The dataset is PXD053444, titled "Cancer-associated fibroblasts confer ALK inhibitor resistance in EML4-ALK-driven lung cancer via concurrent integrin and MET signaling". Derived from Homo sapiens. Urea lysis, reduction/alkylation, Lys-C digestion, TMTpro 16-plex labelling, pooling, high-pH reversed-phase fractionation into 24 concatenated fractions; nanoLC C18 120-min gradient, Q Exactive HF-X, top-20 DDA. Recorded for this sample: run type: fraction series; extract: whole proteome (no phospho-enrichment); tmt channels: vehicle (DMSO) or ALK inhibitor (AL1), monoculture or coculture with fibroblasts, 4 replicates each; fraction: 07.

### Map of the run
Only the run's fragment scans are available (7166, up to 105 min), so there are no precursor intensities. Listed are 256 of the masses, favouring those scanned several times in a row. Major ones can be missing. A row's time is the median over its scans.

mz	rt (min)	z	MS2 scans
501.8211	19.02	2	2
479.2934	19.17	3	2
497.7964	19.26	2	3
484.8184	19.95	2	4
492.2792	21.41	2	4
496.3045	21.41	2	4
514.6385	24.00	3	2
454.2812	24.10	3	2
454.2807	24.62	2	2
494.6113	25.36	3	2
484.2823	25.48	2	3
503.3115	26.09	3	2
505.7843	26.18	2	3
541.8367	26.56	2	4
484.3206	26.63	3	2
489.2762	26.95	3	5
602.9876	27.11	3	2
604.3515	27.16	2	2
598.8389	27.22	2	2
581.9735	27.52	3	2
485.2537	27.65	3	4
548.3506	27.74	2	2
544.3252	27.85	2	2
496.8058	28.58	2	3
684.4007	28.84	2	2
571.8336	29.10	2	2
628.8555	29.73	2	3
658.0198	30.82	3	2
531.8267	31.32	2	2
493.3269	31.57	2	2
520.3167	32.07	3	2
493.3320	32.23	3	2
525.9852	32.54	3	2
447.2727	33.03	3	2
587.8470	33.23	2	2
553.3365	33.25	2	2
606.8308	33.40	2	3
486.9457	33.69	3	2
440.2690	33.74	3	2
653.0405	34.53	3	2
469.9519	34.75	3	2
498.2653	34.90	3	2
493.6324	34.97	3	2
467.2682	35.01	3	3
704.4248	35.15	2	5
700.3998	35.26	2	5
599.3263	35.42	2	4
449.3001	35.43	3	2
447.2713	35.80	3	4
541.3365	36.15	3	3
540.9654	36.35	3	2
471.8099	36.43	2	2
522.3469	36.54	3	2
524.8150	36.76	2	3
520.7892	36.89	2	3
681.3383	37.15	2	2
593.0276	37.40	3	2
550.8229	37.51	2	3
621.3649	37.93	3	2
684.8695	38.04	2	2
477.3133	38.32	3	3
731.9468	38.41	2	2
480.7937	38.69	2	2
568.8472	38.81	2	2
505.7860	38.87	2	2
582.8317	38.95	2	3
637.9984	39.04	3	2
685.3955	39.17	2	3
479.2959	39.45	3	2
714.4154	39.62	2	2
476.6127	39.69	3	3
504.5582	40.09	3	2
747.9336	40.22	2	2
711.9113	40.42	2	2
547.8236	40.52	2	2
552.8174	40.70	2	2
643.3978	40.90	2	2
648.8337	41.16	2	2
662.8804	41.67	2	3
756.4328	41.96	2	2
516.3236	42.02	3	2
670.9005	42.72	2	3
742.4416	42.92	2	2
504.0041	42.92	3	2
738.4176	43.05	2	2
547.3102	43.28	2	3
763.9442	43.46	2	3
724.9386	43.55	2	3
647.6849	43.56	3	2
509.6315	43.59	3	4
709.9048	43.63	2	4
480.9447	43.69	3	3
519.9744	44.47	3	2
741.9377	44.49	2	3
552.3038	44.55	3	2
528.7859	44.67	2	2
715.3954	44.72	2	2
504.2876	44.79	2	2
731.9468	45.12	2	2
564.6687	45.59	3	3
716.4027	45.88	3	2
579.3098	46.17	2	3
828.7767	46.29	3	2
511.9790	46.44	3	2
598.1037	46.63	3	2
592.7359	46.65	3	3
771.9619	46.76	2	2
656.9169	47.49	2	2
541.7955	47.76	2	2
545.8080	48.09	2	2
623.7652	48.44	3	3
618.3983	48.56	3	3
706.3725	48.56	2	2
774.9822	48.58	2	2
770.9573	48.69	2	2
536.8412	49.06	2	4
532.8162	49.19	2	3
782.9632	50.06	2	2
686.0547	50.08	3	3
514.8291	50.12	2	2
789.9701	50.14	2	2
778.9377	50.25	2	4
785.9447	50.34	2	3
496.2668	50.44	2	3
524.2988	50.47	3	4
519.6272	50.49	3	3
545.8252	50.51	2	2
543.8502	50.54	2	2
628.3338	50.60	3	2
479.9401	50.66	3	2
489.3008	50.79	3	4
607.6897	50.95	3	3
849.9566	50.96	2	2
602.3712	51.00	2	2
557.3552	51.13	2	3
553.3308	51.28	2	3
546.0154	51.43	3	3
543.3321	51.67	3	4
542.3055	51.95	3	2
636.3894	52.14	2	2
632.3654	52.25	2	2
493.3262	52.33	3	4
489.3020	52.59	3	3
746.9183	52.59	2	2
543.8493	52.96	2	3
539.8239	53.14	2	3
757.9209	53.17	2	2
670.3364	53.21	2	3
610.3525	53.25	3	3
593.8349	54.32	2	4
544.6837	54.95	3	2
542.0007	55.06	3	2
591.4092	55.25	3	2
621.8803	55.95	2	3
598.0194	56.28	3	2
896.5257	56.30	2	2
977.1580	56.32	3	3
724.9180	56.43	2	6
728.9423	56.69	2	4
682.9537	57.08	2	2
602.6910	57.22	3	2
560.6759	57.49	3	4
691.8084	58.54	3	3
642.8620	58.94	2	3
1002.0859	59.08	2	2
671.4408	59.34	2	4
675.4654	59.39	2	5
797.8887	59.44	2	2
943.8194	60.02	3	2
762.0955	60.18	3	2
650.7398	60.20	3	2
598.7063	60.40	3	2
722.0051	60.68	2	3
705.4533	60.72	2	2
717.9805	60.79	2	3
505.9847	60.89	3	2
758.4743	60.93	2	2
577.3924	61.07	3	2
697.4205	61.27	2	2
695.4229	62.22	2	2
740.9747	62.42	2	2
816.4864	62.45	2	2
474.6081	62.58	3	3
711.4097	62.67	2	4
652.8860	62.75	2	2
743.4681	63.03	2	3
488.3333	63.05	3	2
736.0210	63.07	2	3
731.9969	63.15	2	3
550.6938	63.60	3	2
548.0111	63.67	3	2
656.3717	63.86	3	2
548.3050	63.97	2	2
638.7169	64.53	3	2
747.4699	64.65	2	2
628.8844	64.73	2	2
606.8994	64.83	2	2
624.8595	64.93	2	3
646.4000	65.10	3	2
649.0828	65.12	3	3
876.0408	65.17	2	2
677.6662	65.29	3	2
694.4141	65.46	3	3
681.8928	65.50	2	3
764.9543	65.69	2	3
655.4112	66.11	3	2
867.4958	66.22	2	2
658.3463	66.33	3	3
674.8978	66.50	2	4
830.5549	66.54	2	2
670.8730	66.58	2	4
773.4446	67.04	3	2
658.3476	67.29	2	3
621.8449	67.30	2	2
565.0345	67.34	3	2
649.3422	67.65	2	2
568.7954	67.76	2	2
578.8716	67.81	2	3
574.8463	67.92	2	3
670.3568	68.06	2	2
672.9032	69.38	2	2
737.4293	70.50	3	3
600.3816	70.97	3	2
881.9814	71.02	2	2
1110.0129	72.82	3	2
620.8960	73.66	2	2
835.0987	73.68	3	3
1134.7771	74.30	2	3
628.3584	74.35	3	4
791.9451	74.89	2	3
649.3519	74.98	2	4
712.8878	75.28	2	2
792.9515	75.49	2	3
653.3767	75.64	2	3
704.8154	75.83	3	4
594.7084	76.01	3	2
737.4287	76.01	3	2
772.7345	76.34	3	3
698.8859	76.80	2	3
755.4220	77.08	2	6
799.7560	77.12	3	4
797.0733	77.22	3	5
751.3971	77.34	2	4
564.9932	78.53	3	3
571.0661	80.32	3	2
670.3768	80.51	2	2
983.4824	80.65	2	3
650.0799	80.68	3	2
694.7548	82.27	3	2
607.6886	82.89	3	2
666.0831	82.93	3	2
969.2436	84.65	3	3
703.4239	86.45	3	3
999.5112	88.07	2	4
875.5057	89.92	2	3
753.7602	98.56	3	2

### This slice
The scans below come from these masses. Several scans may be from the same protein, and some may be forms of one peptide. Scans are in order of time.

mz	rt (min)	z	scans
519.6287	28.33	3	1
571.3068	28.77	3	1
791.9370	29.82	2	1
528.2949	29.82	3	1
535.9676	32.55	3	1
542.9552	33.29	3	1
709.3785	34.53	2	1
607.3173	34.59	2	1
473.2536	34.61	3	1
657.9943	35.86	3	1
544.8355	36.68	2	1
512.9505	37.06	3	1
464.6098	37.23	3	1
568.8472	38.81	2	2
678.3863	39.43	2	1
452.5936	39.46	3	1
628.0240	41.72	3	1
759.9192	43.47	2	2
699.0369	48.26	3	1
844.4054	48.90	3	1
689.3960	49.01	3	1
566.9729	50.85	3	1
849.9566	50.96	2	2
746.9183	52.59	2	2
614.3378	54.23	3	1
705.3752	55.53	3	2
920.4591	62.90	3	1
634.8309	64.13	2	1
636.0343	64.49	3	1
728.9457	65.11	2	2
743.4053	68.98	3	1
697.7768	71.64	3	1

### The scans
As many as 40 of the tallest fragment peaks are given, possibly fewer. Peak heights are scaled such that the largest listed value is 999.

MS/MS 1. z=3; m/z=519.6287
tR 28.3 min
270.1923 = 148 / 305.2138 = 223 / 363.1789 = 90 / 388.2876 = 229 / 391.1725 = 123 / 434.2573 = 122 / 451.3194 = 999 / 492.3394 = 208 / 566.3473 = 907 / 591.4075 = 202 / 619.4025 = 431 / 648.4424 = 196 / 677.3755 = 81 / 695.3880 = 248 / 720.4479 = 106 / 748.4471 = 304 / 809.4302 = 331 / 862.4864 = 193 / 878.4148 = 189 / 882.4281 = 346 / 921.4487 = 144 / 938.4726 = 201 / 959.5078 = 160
Matched peaks:
270.1923  b2
305.2138  whole tag
451.3194  y1
566.3473  y2
591.4075  a5
619.4025  b5
677.3755  y3-H2O
695.3880  y3
720.4479  a6
748.4471  b6
809.4302  y4
862.4864  b7
921.4487  y5-NH3
938.4726  y5
Assignment: IRLHVENEDK[+304.2071], confident, 99%

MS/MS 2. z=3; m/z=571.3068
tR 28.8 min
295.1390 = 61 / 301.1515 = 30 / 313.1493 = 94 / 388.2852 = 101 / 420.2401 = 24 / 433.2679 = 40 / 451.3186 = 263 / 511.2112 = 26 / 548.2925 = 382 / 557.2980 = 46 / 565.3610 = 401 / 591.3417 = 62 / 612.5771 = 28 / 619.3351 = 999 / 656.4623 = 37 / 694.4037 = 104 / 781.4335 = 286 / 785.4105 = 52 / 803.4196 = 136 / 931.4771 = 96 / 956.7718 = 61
Matched peaks:
295.1390  int(PSQ-H2O)
313.1493  int(PSQ)
433.2679  b1
451.3186  y1
548.2925  b2
565.3610  y2
591.3417  a3
619.3351  b3
694.4037  y3
781.4335  y4
785.4105  b5-H2O
803.4196  b5
931.4771  b6
Assignment: [+304.2071]-QDAPSQSENK[+304.2071], confident, 99%

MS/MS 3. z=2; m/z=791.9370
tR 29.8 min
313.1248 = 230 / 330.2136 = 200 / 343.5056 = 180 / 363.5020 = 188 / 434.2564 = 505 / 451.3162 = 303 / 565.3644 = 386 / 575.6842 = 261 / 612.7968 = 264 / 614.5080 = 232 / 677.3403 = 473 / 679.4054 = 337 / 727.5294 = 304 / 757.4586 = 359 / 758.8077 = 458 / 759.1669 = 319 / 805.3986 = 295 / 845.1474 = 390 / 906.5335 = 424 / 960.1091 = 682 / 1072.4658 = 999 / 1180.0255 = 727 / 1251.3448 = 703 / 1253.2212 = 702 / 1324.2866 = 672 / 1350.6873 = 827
Matched peaks:
434.2564  b1
451.3162  y1
565.3644  y2
677.3403  b3
679.4054  y3
805.3986  b4
906.5335  y5
Assignment: [+304.2071]-EQDQVNNK[+304.2071], confident, 99%

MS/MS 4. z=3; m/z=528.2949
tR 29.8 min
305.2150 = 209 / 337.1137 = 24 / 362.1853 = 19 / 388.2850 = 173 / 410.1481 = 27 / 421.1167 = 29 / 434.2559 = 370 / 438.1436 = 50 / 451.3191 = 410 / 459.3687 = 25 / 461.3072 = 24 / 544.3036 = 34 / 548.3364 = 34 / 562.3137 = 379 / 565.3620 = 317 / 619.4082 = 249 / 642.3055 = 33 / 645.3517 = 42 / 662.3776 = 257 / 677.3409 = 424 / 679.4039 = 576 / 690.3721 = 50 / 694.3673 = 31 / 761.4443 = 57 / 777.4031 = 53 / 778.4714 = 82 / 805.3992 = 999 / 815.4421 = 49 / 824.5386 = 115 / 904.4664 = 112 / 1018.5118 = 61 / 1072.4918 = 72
The same neutral mass as scan 3, at another charge and at about the same time. The peaks in common include that scan's b1, b3, b4, y1, y2 and y3.
Matched peaks:
305.2150  whole tag
434.2559  b1
451.3191  y1
544.3036  b2-H2O
548.3364  y2-NH3
562.3137  b2
565.3620  y2
662.3776  y3-NH3
677.3409  b3
679.4039  y3
761.4443  y4-NH3
777.4031  a4
778.4714  y4
805.3992  b4
904.4664  b5
1018.5118  b6
Assignment: [+304.2071]-EQDQVNNK[+304.2071], confident, 99%

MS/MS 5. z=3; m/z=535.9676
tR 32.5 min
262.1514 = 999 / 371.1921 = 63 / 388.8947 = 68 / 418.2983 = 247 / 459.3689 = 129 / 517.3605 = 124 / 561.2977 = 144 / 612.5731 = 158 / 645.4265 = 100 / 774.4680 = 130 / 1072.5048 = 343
Matched peaks:
262.1514  y2
418.2983  b1
517.3605  b2
561.2977  y5
645.4265  b3
774.4680  b4
1072.5048  y9-NH3
Assignment: [+304.2071]-IVQEDRAVESR, confident, 99%

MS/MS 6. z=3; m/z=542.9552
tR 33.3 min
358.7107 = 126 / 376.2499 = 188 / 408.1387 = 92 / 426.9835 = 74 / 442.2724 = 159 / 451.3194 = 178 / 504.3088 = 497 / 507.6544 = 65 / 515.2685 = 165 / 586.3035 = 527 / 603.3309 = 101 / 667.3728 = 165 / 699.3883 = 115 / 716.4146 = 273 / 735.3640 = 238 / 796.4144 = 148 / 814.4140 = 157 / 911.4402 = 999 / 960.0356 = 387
Matched peaks:
358.7107  y6²⁺
376.2499  b1
408.1387  int(YED)
504.3088  b2
515.2685  y4-NH3
586.3035  y5-NH3
603.3309  y5
667.3728  b3
699.3883  y6-NH3
716.4146  y6
796.4144  b4
814.4140  y7-NH3
911.4402  b5
Assignment: [+304.2071]-AQYEDIANRSR, confident, 99%

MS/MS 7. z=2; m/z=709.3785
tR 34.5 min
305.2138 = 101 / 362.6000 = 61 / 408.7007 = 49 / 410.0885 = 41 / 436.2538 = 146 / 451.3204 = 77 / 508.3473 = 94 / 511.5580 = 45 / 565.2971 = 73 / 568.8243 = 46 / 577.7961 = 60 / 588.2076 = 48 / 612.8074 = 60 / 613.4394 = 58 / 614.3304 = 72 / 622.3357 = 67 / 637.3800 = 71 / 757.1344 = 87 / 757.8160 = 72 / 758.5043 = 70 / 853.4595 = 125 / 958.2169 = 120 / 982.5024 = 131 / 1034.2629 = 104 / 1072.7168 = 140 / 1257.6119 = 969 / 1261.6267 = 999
Matched peaks:
305.2138  whole tag
436.2538  b1
451.3204  y1
508.3473  y2
565.2971  b2
637.3800  y3
853.4595  y5
982.5024  y6
Assignment: [+304.2071]-MESEEGK[+304.2071], fairly confident, 95%

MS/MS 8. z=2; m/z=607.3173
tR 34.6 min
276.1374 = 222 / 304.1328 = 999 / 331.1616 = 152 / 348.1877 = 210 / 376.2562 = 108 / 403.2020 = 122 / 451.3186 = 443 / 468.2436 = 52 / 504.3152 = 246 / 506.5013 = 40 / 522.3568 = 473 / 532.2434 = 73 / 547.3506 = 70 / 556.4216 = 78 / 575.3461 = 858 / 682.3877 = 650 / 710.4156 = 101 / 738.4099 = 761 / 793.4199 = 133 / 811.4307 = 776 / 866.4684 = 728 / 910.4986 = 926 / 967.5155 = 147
Matched peaks:
276.1374  a3
304.1328  b3
403.2020  b4
451.3186  y1
468.2436  b5-CH4SO
522.3568  y2
532.2434  b5
682.3877  y3
793.4199  y4-H2O
811.4307  y4
910.4986  y5
Assignment: M[+15.9949]GVVEC[+57.0215]AK[+304.2071], confident, 99%

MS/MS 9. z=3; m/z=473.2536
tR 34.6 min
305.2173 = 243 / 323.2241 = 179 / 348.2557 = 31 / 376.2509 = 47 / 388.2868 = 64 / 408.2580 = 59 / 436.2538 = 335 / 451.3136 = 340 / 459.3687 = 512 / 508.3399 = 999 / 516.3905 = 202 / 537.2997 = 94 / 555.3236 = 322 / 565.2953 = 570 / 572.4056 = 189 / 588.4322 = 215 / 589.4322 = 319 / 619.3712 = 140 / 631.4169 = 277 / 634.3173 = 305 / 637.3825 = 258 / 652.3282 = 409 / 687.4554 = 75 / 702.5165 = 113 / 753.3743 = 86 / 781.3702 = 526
Same neutral mass as scan 7, at another charge and at about the same time. Shared peaks include that scan's b1, b2, y2 and y3.
Matched peaks:
408.2580  a1
436.2538  b1
508.3399  y2
537.2997  a2
565.2953  b2
619.3712  y3-H2O
634.3173  b3-H2O
637.3825  y3
652.3282  b3
753.3743  a4
781.3702  b4
Assignment: [+304.2071]-MESEEGK[+304.2071], confident, 99%

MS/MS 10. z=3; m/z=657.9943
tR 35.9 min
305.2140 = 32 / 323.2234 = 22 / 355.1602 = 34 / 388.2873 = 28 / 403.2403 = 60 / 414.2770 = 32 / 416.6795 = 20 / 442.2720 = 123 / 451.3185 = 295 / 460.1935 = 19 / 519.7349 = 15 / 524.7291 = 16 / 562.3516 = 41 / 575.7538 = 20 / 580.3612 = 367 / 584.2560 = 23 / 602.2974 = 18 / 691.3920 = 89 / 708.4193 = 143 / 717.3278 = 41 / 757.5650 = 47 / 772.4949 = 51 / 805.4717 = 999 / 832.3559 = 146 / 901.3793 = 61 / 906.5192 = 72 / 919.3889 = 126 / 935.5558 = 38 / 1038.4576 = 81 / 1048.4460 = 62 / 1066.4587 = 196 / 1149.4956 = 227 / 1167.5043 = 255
Matched peaks:
305.2140  whole tag
355.1602  int(PQE)
403.2403  y4²⁺
414.2770  a1
416.6795  b4²⁺
442.2720  b1
451.3185  y1
460.1935  b5²⁺
524.7291  b6-H2O²⁺
562.3516  y2-H2O
580.3612  y2
584.2560  b7²⁺
602.2974  b2
691.3920  y3-NH3
708.4193  y3
717.3278  b3
805.4717  y4
832.3559  b4
901.3793  b5-H2O
906.5192  y5
919.3889  b5
1038.4576  a6
1048.4460  b6-H2O
1066.4587  b6
1149.4956  b7-H2O
1167.5043  b7
Assignment: [+304.2071]-HC[+57.0215]DDSFTPQEK[+304.2071], confident, 99%

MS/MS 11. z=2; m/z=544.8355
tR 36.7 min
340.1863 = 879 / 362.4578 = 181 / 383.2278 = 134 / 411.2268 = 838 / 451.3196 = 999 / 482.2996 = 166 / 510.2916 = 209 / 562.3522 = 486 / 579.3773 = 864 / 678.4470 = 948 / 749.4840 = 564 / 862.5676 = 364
Matched peaks:
340.1863  b3
383.2278  a4
411.2268  b4
451.3196  y1
482.2996  a5
510.2916  b5
562.3522  y2-NH3
579.3773  y2
678.4470  y3
749.4840  y4
862.5676  y5
Assignment: PELAVQK[+304.2071], confident, 99%

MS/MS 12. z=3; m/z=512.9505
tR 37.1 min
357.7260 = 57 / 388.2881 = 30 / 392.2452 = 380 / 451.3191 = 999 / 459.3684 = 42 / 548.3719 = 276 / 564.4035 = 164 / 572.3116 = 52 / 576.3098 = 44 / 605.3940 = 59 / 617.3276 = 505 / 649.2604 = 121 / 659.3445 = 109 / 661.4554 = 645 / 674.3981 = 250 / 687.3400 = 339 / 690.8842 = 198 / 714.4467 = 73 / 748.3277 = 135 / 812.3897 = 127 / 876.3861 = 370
Matched peaks:
451.3191  y1
564.4035  y2
649.2604  b5
661.4554  y3
674.3981  y9²⁺
748.3277  b6
812.3897  b7-CH4SO
876.3861  b7
Assignment: [+42.0106]-M[+15.9949]DTSRVQPIK[+304.2071], confident, 99%

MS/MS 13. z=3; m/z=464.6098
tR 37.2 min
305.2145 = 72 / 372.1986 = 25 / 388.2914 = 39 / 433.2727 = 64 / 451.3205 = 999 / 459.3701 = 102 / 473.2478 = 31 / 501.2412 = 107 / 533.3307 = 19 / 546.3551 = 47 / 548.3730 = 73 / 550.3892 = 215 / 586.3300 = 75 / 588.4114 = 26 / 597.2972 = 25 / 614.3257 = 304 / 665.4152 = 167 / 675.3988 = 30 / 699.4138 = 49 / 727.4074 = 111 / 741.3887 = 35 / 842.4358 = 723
Matched peaks:
305.2145  whole tag
372.1986  b3
451.3205  y1
473.2478  a4
501.2412  b4
550.3892  y2
586.3300  a5
597.2972  b5-NH3
614.3257  b5
665.4152  y3
699.4138  a6
727.4074  b6
842.4358  b7
Assignment: TNRELLDVK[+304.2071], confident, 99%

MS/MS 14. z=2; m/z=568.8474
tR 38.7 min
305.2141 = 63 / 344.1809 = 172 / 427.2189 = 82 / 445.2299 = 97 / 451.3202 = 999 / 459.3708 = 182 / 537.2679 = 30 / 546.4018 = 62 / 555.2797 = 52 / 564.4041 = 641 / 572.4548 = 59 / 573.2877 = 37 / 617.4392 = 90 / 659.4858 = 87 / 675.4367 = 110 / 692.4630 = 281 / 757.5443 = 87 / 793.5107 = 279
Matched peaks:
305.2141  whole tag
344.1809  b3
427.2189  b4-H2O
445.2299  b4
451.3202  y1
555.2797  b5-H2O
564.4041  y2
573.2877  b5
675.4367  y3-NH3
692.4630  y3
793.5107  y4
Assignment: TELTQIK[+304.2071], confident, 98%

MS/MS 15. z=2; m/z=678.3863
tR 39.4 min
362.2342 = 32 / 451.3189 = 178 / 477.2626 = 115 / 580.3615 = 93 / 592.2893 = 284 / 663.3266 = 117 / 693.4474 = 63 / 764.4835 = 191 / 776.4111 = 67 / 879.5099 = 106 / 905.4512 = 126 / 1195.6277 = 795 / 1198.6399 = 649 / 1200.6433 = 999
Matched peaks:
362.2342  b1
451.3189  y1
477.2626  b2
580.3615  y2
592.2893  b3
663.3266  b4
693.4474  y3
764.4835  y4
776.4111  b5
879.5099  y5
905.4512  b6
Assignment: [+304.2071]-GDDALEK[+304.2071], confident, 99%

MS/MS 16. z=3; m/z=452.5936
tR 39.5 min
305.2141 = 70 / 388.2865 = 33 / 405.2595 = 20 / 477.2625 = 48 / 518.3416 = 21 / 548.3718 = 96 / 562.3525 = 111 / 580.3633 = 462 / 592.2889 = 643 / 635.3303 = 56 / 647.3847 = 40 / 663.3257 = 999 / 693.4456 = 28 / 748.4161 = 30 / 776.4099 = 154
The same neutral mass as scan 15, in a different charge state and at about the same time. The peaks in common include that scan's b2, b3, b4, b5, y2 and y3.
Matched peaks:
305.2141  whole tag
477.2625  b2
562.3525  y2-H2O
580.3633  y2
592.2889  b3
635.3303  a4
663.3257  b4
693.4456  y3
748.4161  a5
776.4099  b5
Assignment: [+304.2071]-GDDALEK[+304.2071], confident, 98%

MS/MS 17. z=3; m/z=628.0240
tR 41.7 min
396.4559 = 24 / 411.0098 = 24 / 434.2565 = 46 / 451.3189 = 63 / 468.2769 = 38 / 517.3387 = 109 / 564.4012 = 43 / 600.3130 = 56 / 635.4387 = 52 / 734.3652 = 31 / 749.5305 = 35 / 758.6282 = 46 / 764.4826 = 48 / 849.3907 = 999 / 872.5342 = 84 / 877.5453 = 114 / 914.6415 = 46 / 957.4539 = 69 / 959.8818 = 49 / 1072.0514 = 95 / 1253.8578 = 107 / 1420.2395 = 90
Matched peaks:
434.2565  b1
451.3189  y1
517.3387  y6²⁺
564.4012  y2
635.4387  y3
734.3652  b4
764.4826  y4
849.3907  b5
Assignment: [+304.2071]-EGNEDIREAIK[+304.2071], confident, 99%

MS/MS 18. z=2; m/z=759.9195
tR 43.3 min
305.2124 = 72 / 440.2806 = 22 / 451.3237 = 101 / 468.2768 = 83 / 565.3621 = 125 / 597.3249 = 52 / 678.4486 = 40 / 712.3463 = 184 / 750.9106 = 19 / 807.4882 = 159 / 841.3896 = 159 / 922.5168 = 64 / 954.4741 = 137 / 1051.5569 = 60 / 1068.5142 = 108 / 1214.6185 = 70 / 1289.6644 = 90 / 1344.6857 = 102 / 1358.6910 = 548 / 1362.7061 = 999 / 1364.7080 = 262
Matched peaks:
305.2124  whole tag
440.2806  a1
451.3237  y1
468.2768  b1
565.3621  y2
597.3249  b2
678.4486  y3
712.3463  b3
750.9106  prec-H2O²⁺
807.4882  y4
841.3896  b4
922.5168  y5
954.4741  b5
1051.5569  y6
1068.5142  b6
Assignment: [+304.2071]-YEDEINK[+304.2071], confident, 99%

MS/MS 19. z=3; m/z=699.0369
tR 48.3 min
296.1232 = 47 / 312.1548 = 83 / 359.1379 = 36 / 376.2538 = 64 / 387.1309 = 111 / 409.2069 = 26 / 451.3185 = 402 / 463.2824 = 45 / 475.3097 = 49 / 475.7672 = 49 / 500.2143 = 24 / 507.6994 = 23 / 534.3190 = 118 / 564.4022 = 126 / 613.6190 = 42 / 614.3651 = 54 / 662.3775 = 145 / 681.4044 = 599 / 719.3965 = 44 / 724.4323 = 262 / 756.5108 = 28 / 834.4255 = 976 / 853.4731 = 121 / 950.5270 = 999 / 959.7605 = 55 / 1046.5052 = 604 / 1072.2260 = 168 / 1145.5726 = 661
Matched peaks:
312.1548  int(PDV)
376.2538  b1
387.1309  int(PEC[+57.0215])
409.2069  int(PDVP)
451.3185  y1
463.2824  b2
475.7672  y5²⁺
500.2143  int(PEC[+57.0215]L)
534.3190  b3
564.4022  y2
662.3775  b4
719.3965  b5
724.4323  y3
834.4255  b6
853.4731  y4
950.5270  y5
1046.5052  b8
1145.5726  b9
Assignment: [+304.2071]-ASAQGDPDVPEC[+57.0215]LK[+304.2071], confident, 99%

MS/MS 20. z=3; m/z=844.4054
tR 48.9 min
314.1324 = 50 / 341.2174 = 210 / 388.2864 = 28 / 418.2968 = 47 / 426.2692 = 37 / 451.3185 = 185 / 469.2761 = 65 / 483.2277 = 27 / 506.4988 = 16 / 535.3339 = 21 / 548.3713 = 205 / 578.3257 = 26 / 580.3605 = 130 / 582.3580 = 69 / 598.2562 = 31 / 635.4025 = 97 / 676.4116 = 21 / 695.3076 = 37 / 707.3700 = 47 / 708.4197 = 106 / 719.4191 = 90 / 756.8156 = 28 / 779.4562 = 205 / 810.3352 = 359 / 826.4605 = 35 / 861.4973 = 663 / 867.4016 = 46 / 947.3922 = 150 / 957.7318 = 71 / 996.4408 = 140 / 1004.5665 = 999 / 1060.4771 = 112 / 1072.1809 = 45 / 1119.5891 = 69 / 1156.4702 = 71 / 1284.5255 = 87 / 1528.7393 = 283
Matched peaks:
314.1324  int(PES)
418.2968  b1
451.3185  y1
548.3713  y2
578.3257  b2
635.4025  y3
707.3700  b3
861.4973  y5
867.4016  b4
996.4408  b5
1156.4702  b6
1284.5255  b7
Assignment: [+304.2071]-IC[+57.0215]EC[+57.0215]EC[+57.0215]QSEGIPESPK[+304.2071], confident, 99%

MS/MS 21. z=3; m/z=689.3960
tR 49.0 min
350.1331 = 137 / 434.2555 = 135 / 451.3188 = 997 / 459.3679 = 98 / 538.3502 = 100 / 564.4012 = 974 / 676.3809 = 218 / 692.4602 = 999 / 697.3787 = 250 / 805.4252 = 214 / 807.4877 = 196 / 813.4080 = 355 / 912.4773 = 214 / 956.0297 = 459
Matched peaks:
434.2555  b1
451.3188  y1
564.4012  y2
676.3809  b3
692.4602  y3
805.4252  b4
807.4877  y4
Assignment: [+304.2071]-EELERQAVDQIK[+304.2071], confident, 99%

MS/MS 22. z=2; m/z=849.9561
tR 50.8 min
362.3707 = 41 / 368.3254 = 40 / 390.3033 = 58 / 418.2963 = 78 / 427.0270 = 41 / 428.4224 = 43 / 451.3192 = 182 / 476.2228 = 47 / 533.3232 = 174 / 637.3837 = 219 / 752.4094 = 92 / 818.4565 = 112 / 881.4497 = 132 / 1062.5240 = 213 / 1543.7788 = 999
Matched peaks:
390.3033  a1
418.2963  b1
451.3192  y1
533.3232  b2
637.3837  y3
752.4094  y4
818.4565  b5
881.4497  y5
1062.5240  b7
Assignment: [+304.2071]-LDGLDEDGEK[+304.2071], confident, 99%

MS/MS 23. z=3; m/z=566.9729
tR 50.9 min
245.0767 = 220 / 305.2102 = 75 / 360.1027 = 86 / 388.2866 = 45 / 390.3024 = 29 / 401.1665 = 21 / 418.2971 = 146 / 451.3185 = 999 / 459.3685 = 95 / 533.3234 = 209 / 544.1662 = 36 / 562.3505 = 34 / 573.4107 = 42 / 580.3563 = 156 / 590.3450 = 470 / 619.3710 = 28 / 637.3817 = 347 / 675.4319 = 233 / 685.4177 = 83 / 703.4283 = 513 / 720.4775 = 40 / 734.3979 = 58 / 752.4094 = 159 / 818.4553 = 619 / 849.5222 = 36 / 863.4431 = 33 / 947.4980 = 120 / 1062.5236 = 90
The same neutral mass as scan 22, at another charge and at about the same time. Shared peaks include that scan's b1, b2, b5, b7, y1, y3 and y4.
Matched peaks:
245.0767  int(DE)
360.1027  int(DED)
390.3024  a1
401.1665  int(DGLD)
418.2971  b1
451.3185  y1
533.3234  b2
562.3505  a3
580.3563  y2
590.3450  b3
619.3710  y3-H2O
637.3817  y3
675.4319  a4
685.4177  b4-H2O
703.4283  b4
734.3979  y4-H2O
752.4094  y4
818.4553  b5
863.4431  y5-H2O
947.4980  b6
1062.5236  b7
Assignment: [+304.2071]-LDGLDEDGEK[+304.2071], confident, 99%

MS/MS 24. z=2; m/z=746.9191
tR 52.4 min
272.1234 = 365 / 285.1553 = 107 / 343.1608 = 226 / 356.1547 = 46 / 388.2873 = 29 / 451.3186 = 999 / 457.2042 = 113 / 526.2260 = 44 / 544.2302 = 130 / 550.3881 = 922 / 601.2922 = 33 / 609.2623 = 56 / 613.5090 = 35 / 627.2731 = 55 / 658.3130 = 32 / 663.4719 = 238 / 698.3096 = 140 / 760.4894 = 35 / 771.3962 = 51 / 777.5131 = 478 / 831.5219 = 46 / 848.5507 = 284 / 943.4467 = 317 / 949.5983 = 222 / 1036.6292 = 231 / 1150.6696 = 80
Matched peaks: no ion series assigned
Assignment: not identified

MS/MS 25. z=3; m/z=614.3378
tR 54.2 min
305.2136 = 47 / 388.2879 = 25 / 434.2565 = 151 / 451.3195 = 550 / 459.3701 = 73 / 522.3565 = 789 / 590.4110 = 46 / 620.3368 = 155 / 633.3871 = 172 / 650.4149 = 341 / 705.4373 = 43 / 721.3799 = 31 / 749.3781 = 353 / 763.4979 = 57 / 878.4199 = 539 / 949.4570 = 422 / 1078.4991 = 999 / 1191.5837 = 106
Matched peaks:
305.2136  whole tag
434.2565  b1
451.3195  y1
522.3565  y2
620.3368  b2
633.3871  y3-NH3
650.4149  y3
721.3799  a3
749.3781  b3
763.4979  y4
878.4199  b4
949.4570  b5
1078.4991  b6
1191.5837  b7
Assignment: [+304.2071]-EWEEAELQAK[+304.2071], confident, 99%

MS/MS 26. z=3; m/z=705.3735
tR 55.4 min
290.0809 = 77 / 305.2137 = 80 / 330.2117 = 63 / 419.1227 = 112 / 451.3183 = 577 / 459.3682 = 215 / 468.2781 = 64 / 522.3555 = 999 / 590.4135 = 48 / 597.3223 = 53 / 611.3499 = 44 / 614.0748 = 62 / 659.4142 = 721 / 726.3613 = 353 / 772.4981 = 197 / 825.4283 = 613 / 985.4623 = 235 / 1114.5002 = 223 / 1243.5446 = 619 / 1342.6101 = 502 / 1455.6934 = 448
Matched peaks:
290.0809  int(C[+57.0215]E)
305.2137  whole tag
330.2117  y3²⁺
419.1227  int(C[+57.0215]EE)
451.3183  y1
468.2781  b1
522.3555  y2
597.3223  b2
659.4142  y3
726.3613  b3
772.4981  y4
825.4283  b4
985.4623  b5
1114.5002  b6
1243.5446  b7
1342.6101  b8
1455.6934  b9
Assignment: [+304.2071]-YEEVC[+57.0215]EEVLHAK[+304.2071], confident, 99%

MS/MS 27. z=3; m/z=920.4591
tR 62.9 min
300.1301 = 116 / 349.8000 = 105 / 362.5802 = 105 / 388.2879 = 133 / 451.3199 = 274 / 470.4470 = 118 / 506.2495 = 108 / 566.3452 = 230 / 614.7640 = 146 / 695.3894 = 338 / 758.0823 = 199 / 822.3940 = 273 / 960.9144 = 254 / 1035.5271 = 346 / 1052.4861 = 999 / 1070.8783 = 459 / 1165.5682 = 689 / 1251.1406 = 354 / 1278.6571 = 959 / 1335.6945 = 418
Matched peaks:
300.1301  int(QNG)
451.3199  y1
566.3452  y2
695.3894  y3
822.3940  b4
1035.5271  y6
1052.4861  b6
1165.5682  b7
1278.6571  b8
Assignment: [+304.2071]-MEEQTEILQNGFNPEEDK[+304.2071], fairly confident, 90%

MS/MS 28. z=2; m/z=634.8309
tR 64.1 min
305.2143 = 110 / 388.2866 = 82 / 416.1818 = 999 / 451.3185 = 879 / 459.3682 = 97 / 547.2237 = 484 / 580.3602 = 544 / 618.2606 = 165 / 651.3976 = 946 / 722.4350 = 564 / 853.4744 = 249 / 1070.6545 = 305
Matched peaks:
305.2143  whole tag
416.1818  b3
451.3185  y1
547.2237  b4
580.3602  y2
618.2606  b5
651.3976  y3
722.4350  y4
853.4744  y5
Assignment: [+42.0106]-MIEMAAEK[+304.2071], confident, 99%

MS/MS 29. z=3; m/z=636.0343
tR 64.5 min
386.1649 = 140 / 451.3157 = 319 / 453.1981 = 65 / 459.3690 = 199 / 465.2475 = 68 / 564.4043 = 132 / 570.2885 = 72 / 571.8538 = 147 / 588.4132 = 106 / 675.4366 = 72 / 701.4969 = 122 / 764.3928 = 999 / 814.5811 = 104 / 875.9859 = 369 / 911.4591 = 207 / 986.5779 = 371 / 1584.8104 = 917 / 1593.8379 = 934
Matched peaks:
451.3157  y1
465.2475  b1
564.4043  y2
571.8538  y6²⁺
675.4366  y3-NH3
764.3928  b4
911.4591  b5
Assignment: [+304.2071]-C[+57.0215]ALDFFRQIK[+304.2071], confident, 99%

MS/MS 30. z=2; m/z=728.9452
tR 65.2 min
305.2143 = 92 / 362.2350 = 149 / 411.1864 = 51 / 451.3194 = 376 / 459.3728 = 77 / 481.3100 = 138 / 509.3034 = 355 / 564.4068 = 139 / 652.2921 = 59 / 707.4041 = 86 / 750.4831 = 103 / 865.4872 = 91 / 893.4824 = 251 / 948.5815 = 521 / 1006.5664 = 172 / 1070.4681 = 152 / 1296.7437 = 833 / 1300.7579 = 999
Matched peaks:
305.2143  whole tag
362.2350  b1
451.3194  y1
481.3100  a2
509.3034  b2
564.4068  y2
707.4041  b4
750.4831  y3
865.4872  a5
893.4824  b5
948.5815  y5
1006.5664  b6
Assignment: [+304.2071]-GFPTWLK[+304.2071], confident, 99%

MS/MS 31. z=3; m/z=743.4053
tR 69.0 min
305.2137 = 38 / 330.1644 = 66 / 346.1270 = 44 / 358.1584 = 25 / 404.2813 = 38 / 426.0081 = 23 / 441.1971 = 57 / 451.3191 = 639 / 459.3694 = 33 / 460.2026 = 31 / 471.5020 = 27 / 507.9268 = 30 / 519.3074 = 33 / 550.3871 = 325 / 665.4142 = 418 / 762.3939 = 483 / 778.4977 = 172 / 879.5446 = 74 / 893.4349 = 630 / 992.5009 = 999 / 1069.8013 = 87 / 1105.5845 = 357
Matched peaks:
305.2137  whole tag
330.1644  int(TLD)
358.1584  int(IDE)
404.2813  b1
451.3191  y1
519.3074  b2
550.3871  y2
665.4142  y3
762.3939  b4
778.4977  y4
879.5446  y5
893.4349  b5
992.5009  b6
1105.5845  b7
Assignment: [+304.2071]-VDENMVIDETLDVK[+304.2071], confident, 99%

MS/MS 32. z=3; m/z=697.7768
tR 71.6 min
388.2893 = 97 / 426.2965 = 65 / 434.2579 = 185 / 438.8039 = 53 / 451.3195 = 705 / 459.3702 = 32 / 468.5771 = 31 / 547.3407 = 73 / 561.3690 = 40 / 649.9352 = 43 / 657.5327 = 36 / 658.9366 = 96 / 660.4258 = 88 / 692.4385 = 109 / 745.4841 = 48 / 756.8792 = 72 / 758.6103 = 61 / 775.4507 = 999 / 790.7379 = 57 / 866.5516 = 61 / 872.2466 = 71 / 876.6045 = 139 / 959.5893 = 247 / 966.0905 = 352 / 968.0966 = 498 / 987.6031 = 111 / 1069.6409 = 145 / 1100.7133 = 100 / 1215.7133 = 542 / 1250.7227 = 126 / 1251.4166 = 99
Matched peaks:
434.2579  b1
438.8039  y4²⁺
451.3195  y1
547.3407  b2
649.9352  y8-H2O²⁺
658.9366  y8²⁺
660.4258  b3
775.4507  b4
876.6045  y4
987.6031  b6
1215.7133  b8
Assignment: [+304.2071]-EIIDLVLDRIRK[+304.2071], confident, 99%

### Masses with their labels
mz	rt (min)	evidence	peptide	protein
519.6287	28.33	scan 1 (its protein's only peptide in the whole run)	IRLHVENEDK[+304.2071]	ARCN1 (rests on one peptide)
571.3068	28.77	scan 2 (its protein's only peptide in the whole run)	[+304.2071]-QDAPSQSENK[+304.2071]	NCAPH (rests on one peptide)
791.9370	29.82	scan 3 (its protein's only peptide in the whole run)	[+304.2071]-EQDQVNNK[+304.2071]	TAP2 (rests on one peptide)
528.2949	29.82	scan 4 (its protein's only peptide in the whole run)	[+304.2071]-EQDQVNNK[+304.2071]	TAP2 (rests on one peptide)
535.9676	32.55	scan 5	[+304.2071]-IVQEDRAVESR	DYNC1H1
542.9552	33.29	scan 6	[+304.2071]-AQYEDIANRSR	KRT8 (or a close relative)
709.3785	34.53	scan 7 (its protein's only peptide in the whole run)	[+304.2071]-MESEEGK[+304.2071]	PML (rests on one peptide)
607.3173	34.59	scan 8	M[+15.9949]GVVEC[+57.0215]AK[+304.2071]	PA2G4
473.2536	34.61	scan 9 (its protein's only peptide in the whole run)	[+304.2071]-MESEEGK[+304.2071]	PML (rests on one peptide)
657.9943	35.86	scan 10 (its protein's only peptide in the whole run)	[+304.2071]-HC[+57.0215]DDSFTPQEK[+304.2071]	CPOX (rests on one peptide)
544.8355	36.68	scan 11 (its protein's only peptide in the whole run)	PELAVQK[+304.2071]	PSMD7 (rests on one peptide)
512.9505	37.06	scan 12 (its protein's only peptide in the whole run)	[+42.0106]-M[+15.9949]DTSRVQPIK[+304.2071]	RPS28 (rests on one peptide)
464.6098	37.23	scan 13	TNRELLDVK[+304.2071]	UACA
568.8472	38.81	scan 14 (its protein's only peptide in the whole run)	TELTQIK[+304.2071]	RALY (rests on one peptide)
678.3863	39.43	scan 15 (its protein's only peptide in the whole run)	[+304.2071]-GDDALEK[+304.2071]	PSAT1 (rests on one peptide)
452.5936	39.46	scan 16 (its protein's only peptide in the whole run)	[+304.2071]-GDDALEK[+304.2071]	PSAT1 (rests on one peptide)
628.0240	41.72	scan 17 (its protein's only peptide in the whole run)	[+304.2071]-EGNEDIREAIK[+304.2071]	STX18 (rests on one peptide)
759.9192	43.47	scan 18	[+304.2071]-YEDEINK[+304.2071]	KRT8 (or a close relative)
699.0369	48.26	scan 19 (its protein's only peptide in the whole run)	[+304.2071]-ASAQGDPDVPEC[+57.0215]LK[+304.2071]	UBR4 (rests on one peptide)
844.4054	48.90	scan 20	[+304.2071]-IC[+57.0215]EC[+57.0215]EC[+57.0215]QSEGIPESPK[+304.2071]	ITGB1
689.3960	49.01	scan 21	[+304.2071]-EELERQAVDQIK[+304.2071]	EZR
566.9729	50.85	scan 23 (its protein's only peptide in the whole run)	[+304.2071]-LDGLDEDGEK[+304.2071]	LRPAP1 (rests on one peptide)
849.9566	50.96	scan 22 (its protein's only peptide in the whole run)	[+304.2071]-LDGLDEDGEK[+304.2071]	LRPAP1 (rests on one peptide)
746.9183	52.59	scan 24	not assigned	-
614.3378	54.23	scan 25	[+304.2071]-EWEEAELQAK[+304.2071]	APLP2
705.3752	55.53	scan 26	[+304.2071]-YEEVC[+57.0215]EEVLHAK[+304.2071]	UACA
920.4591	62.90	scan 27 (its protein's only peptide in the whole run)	[+304.2071]-MEEQTEILQNGFNPEEDK[+304.2071]	NOL11 (rests on one peptide)
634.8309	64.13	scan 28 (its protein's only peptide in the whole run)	[+42.0106]-MIEMAAEK[+304.2071]	MEPCE (rests on one peptide)
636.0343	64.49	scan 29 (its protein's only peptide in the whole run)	[+304.2071]-C[+57.0215]ALDFFRQIK[+304.2071]	NDUFA8 (rests on one peptide)
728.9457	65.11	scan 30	[+304.2071]-GFPTWLK[+304.2071]	EZR
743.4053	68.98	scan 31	[+304.2071]-VDENMVIDETLDVK[+304.2071]	APLP2
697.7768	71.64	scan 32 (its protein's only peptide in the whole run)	[+304.2071]-EIIDLVLDRIRK[+304.2071]	TUBA1A (or a close relative) (rests on one peptide)

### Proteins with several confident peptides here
- Scans 6 and 18: 2 peptides of Keratin, type II cytoskeletal 8 (KRT8, P05787). These scans cover residues 179-185 and 265-275 of its 483 residues. Each could also come from a close relative.
- Scans 13 and 26: 2 peptides of Uveal autoantigen with coiled-coil domains and ankyrin repeats (UACA, Q9BZF9). These scans cover residues 879-887 and 1254-1265 of its 1416 residues.
- Scans 21 and 30: 2 peptides of Ezrin (EZR, P15311). These scans cover residues 54-60 and 401-412 of its 586 residues.
- Scans 25 and 31: 2 peptides of Amyloid beta precursor like protein 2 (APLP2, Q06481). These scans cover residues 411-420 and 649-662 of its 763 residues.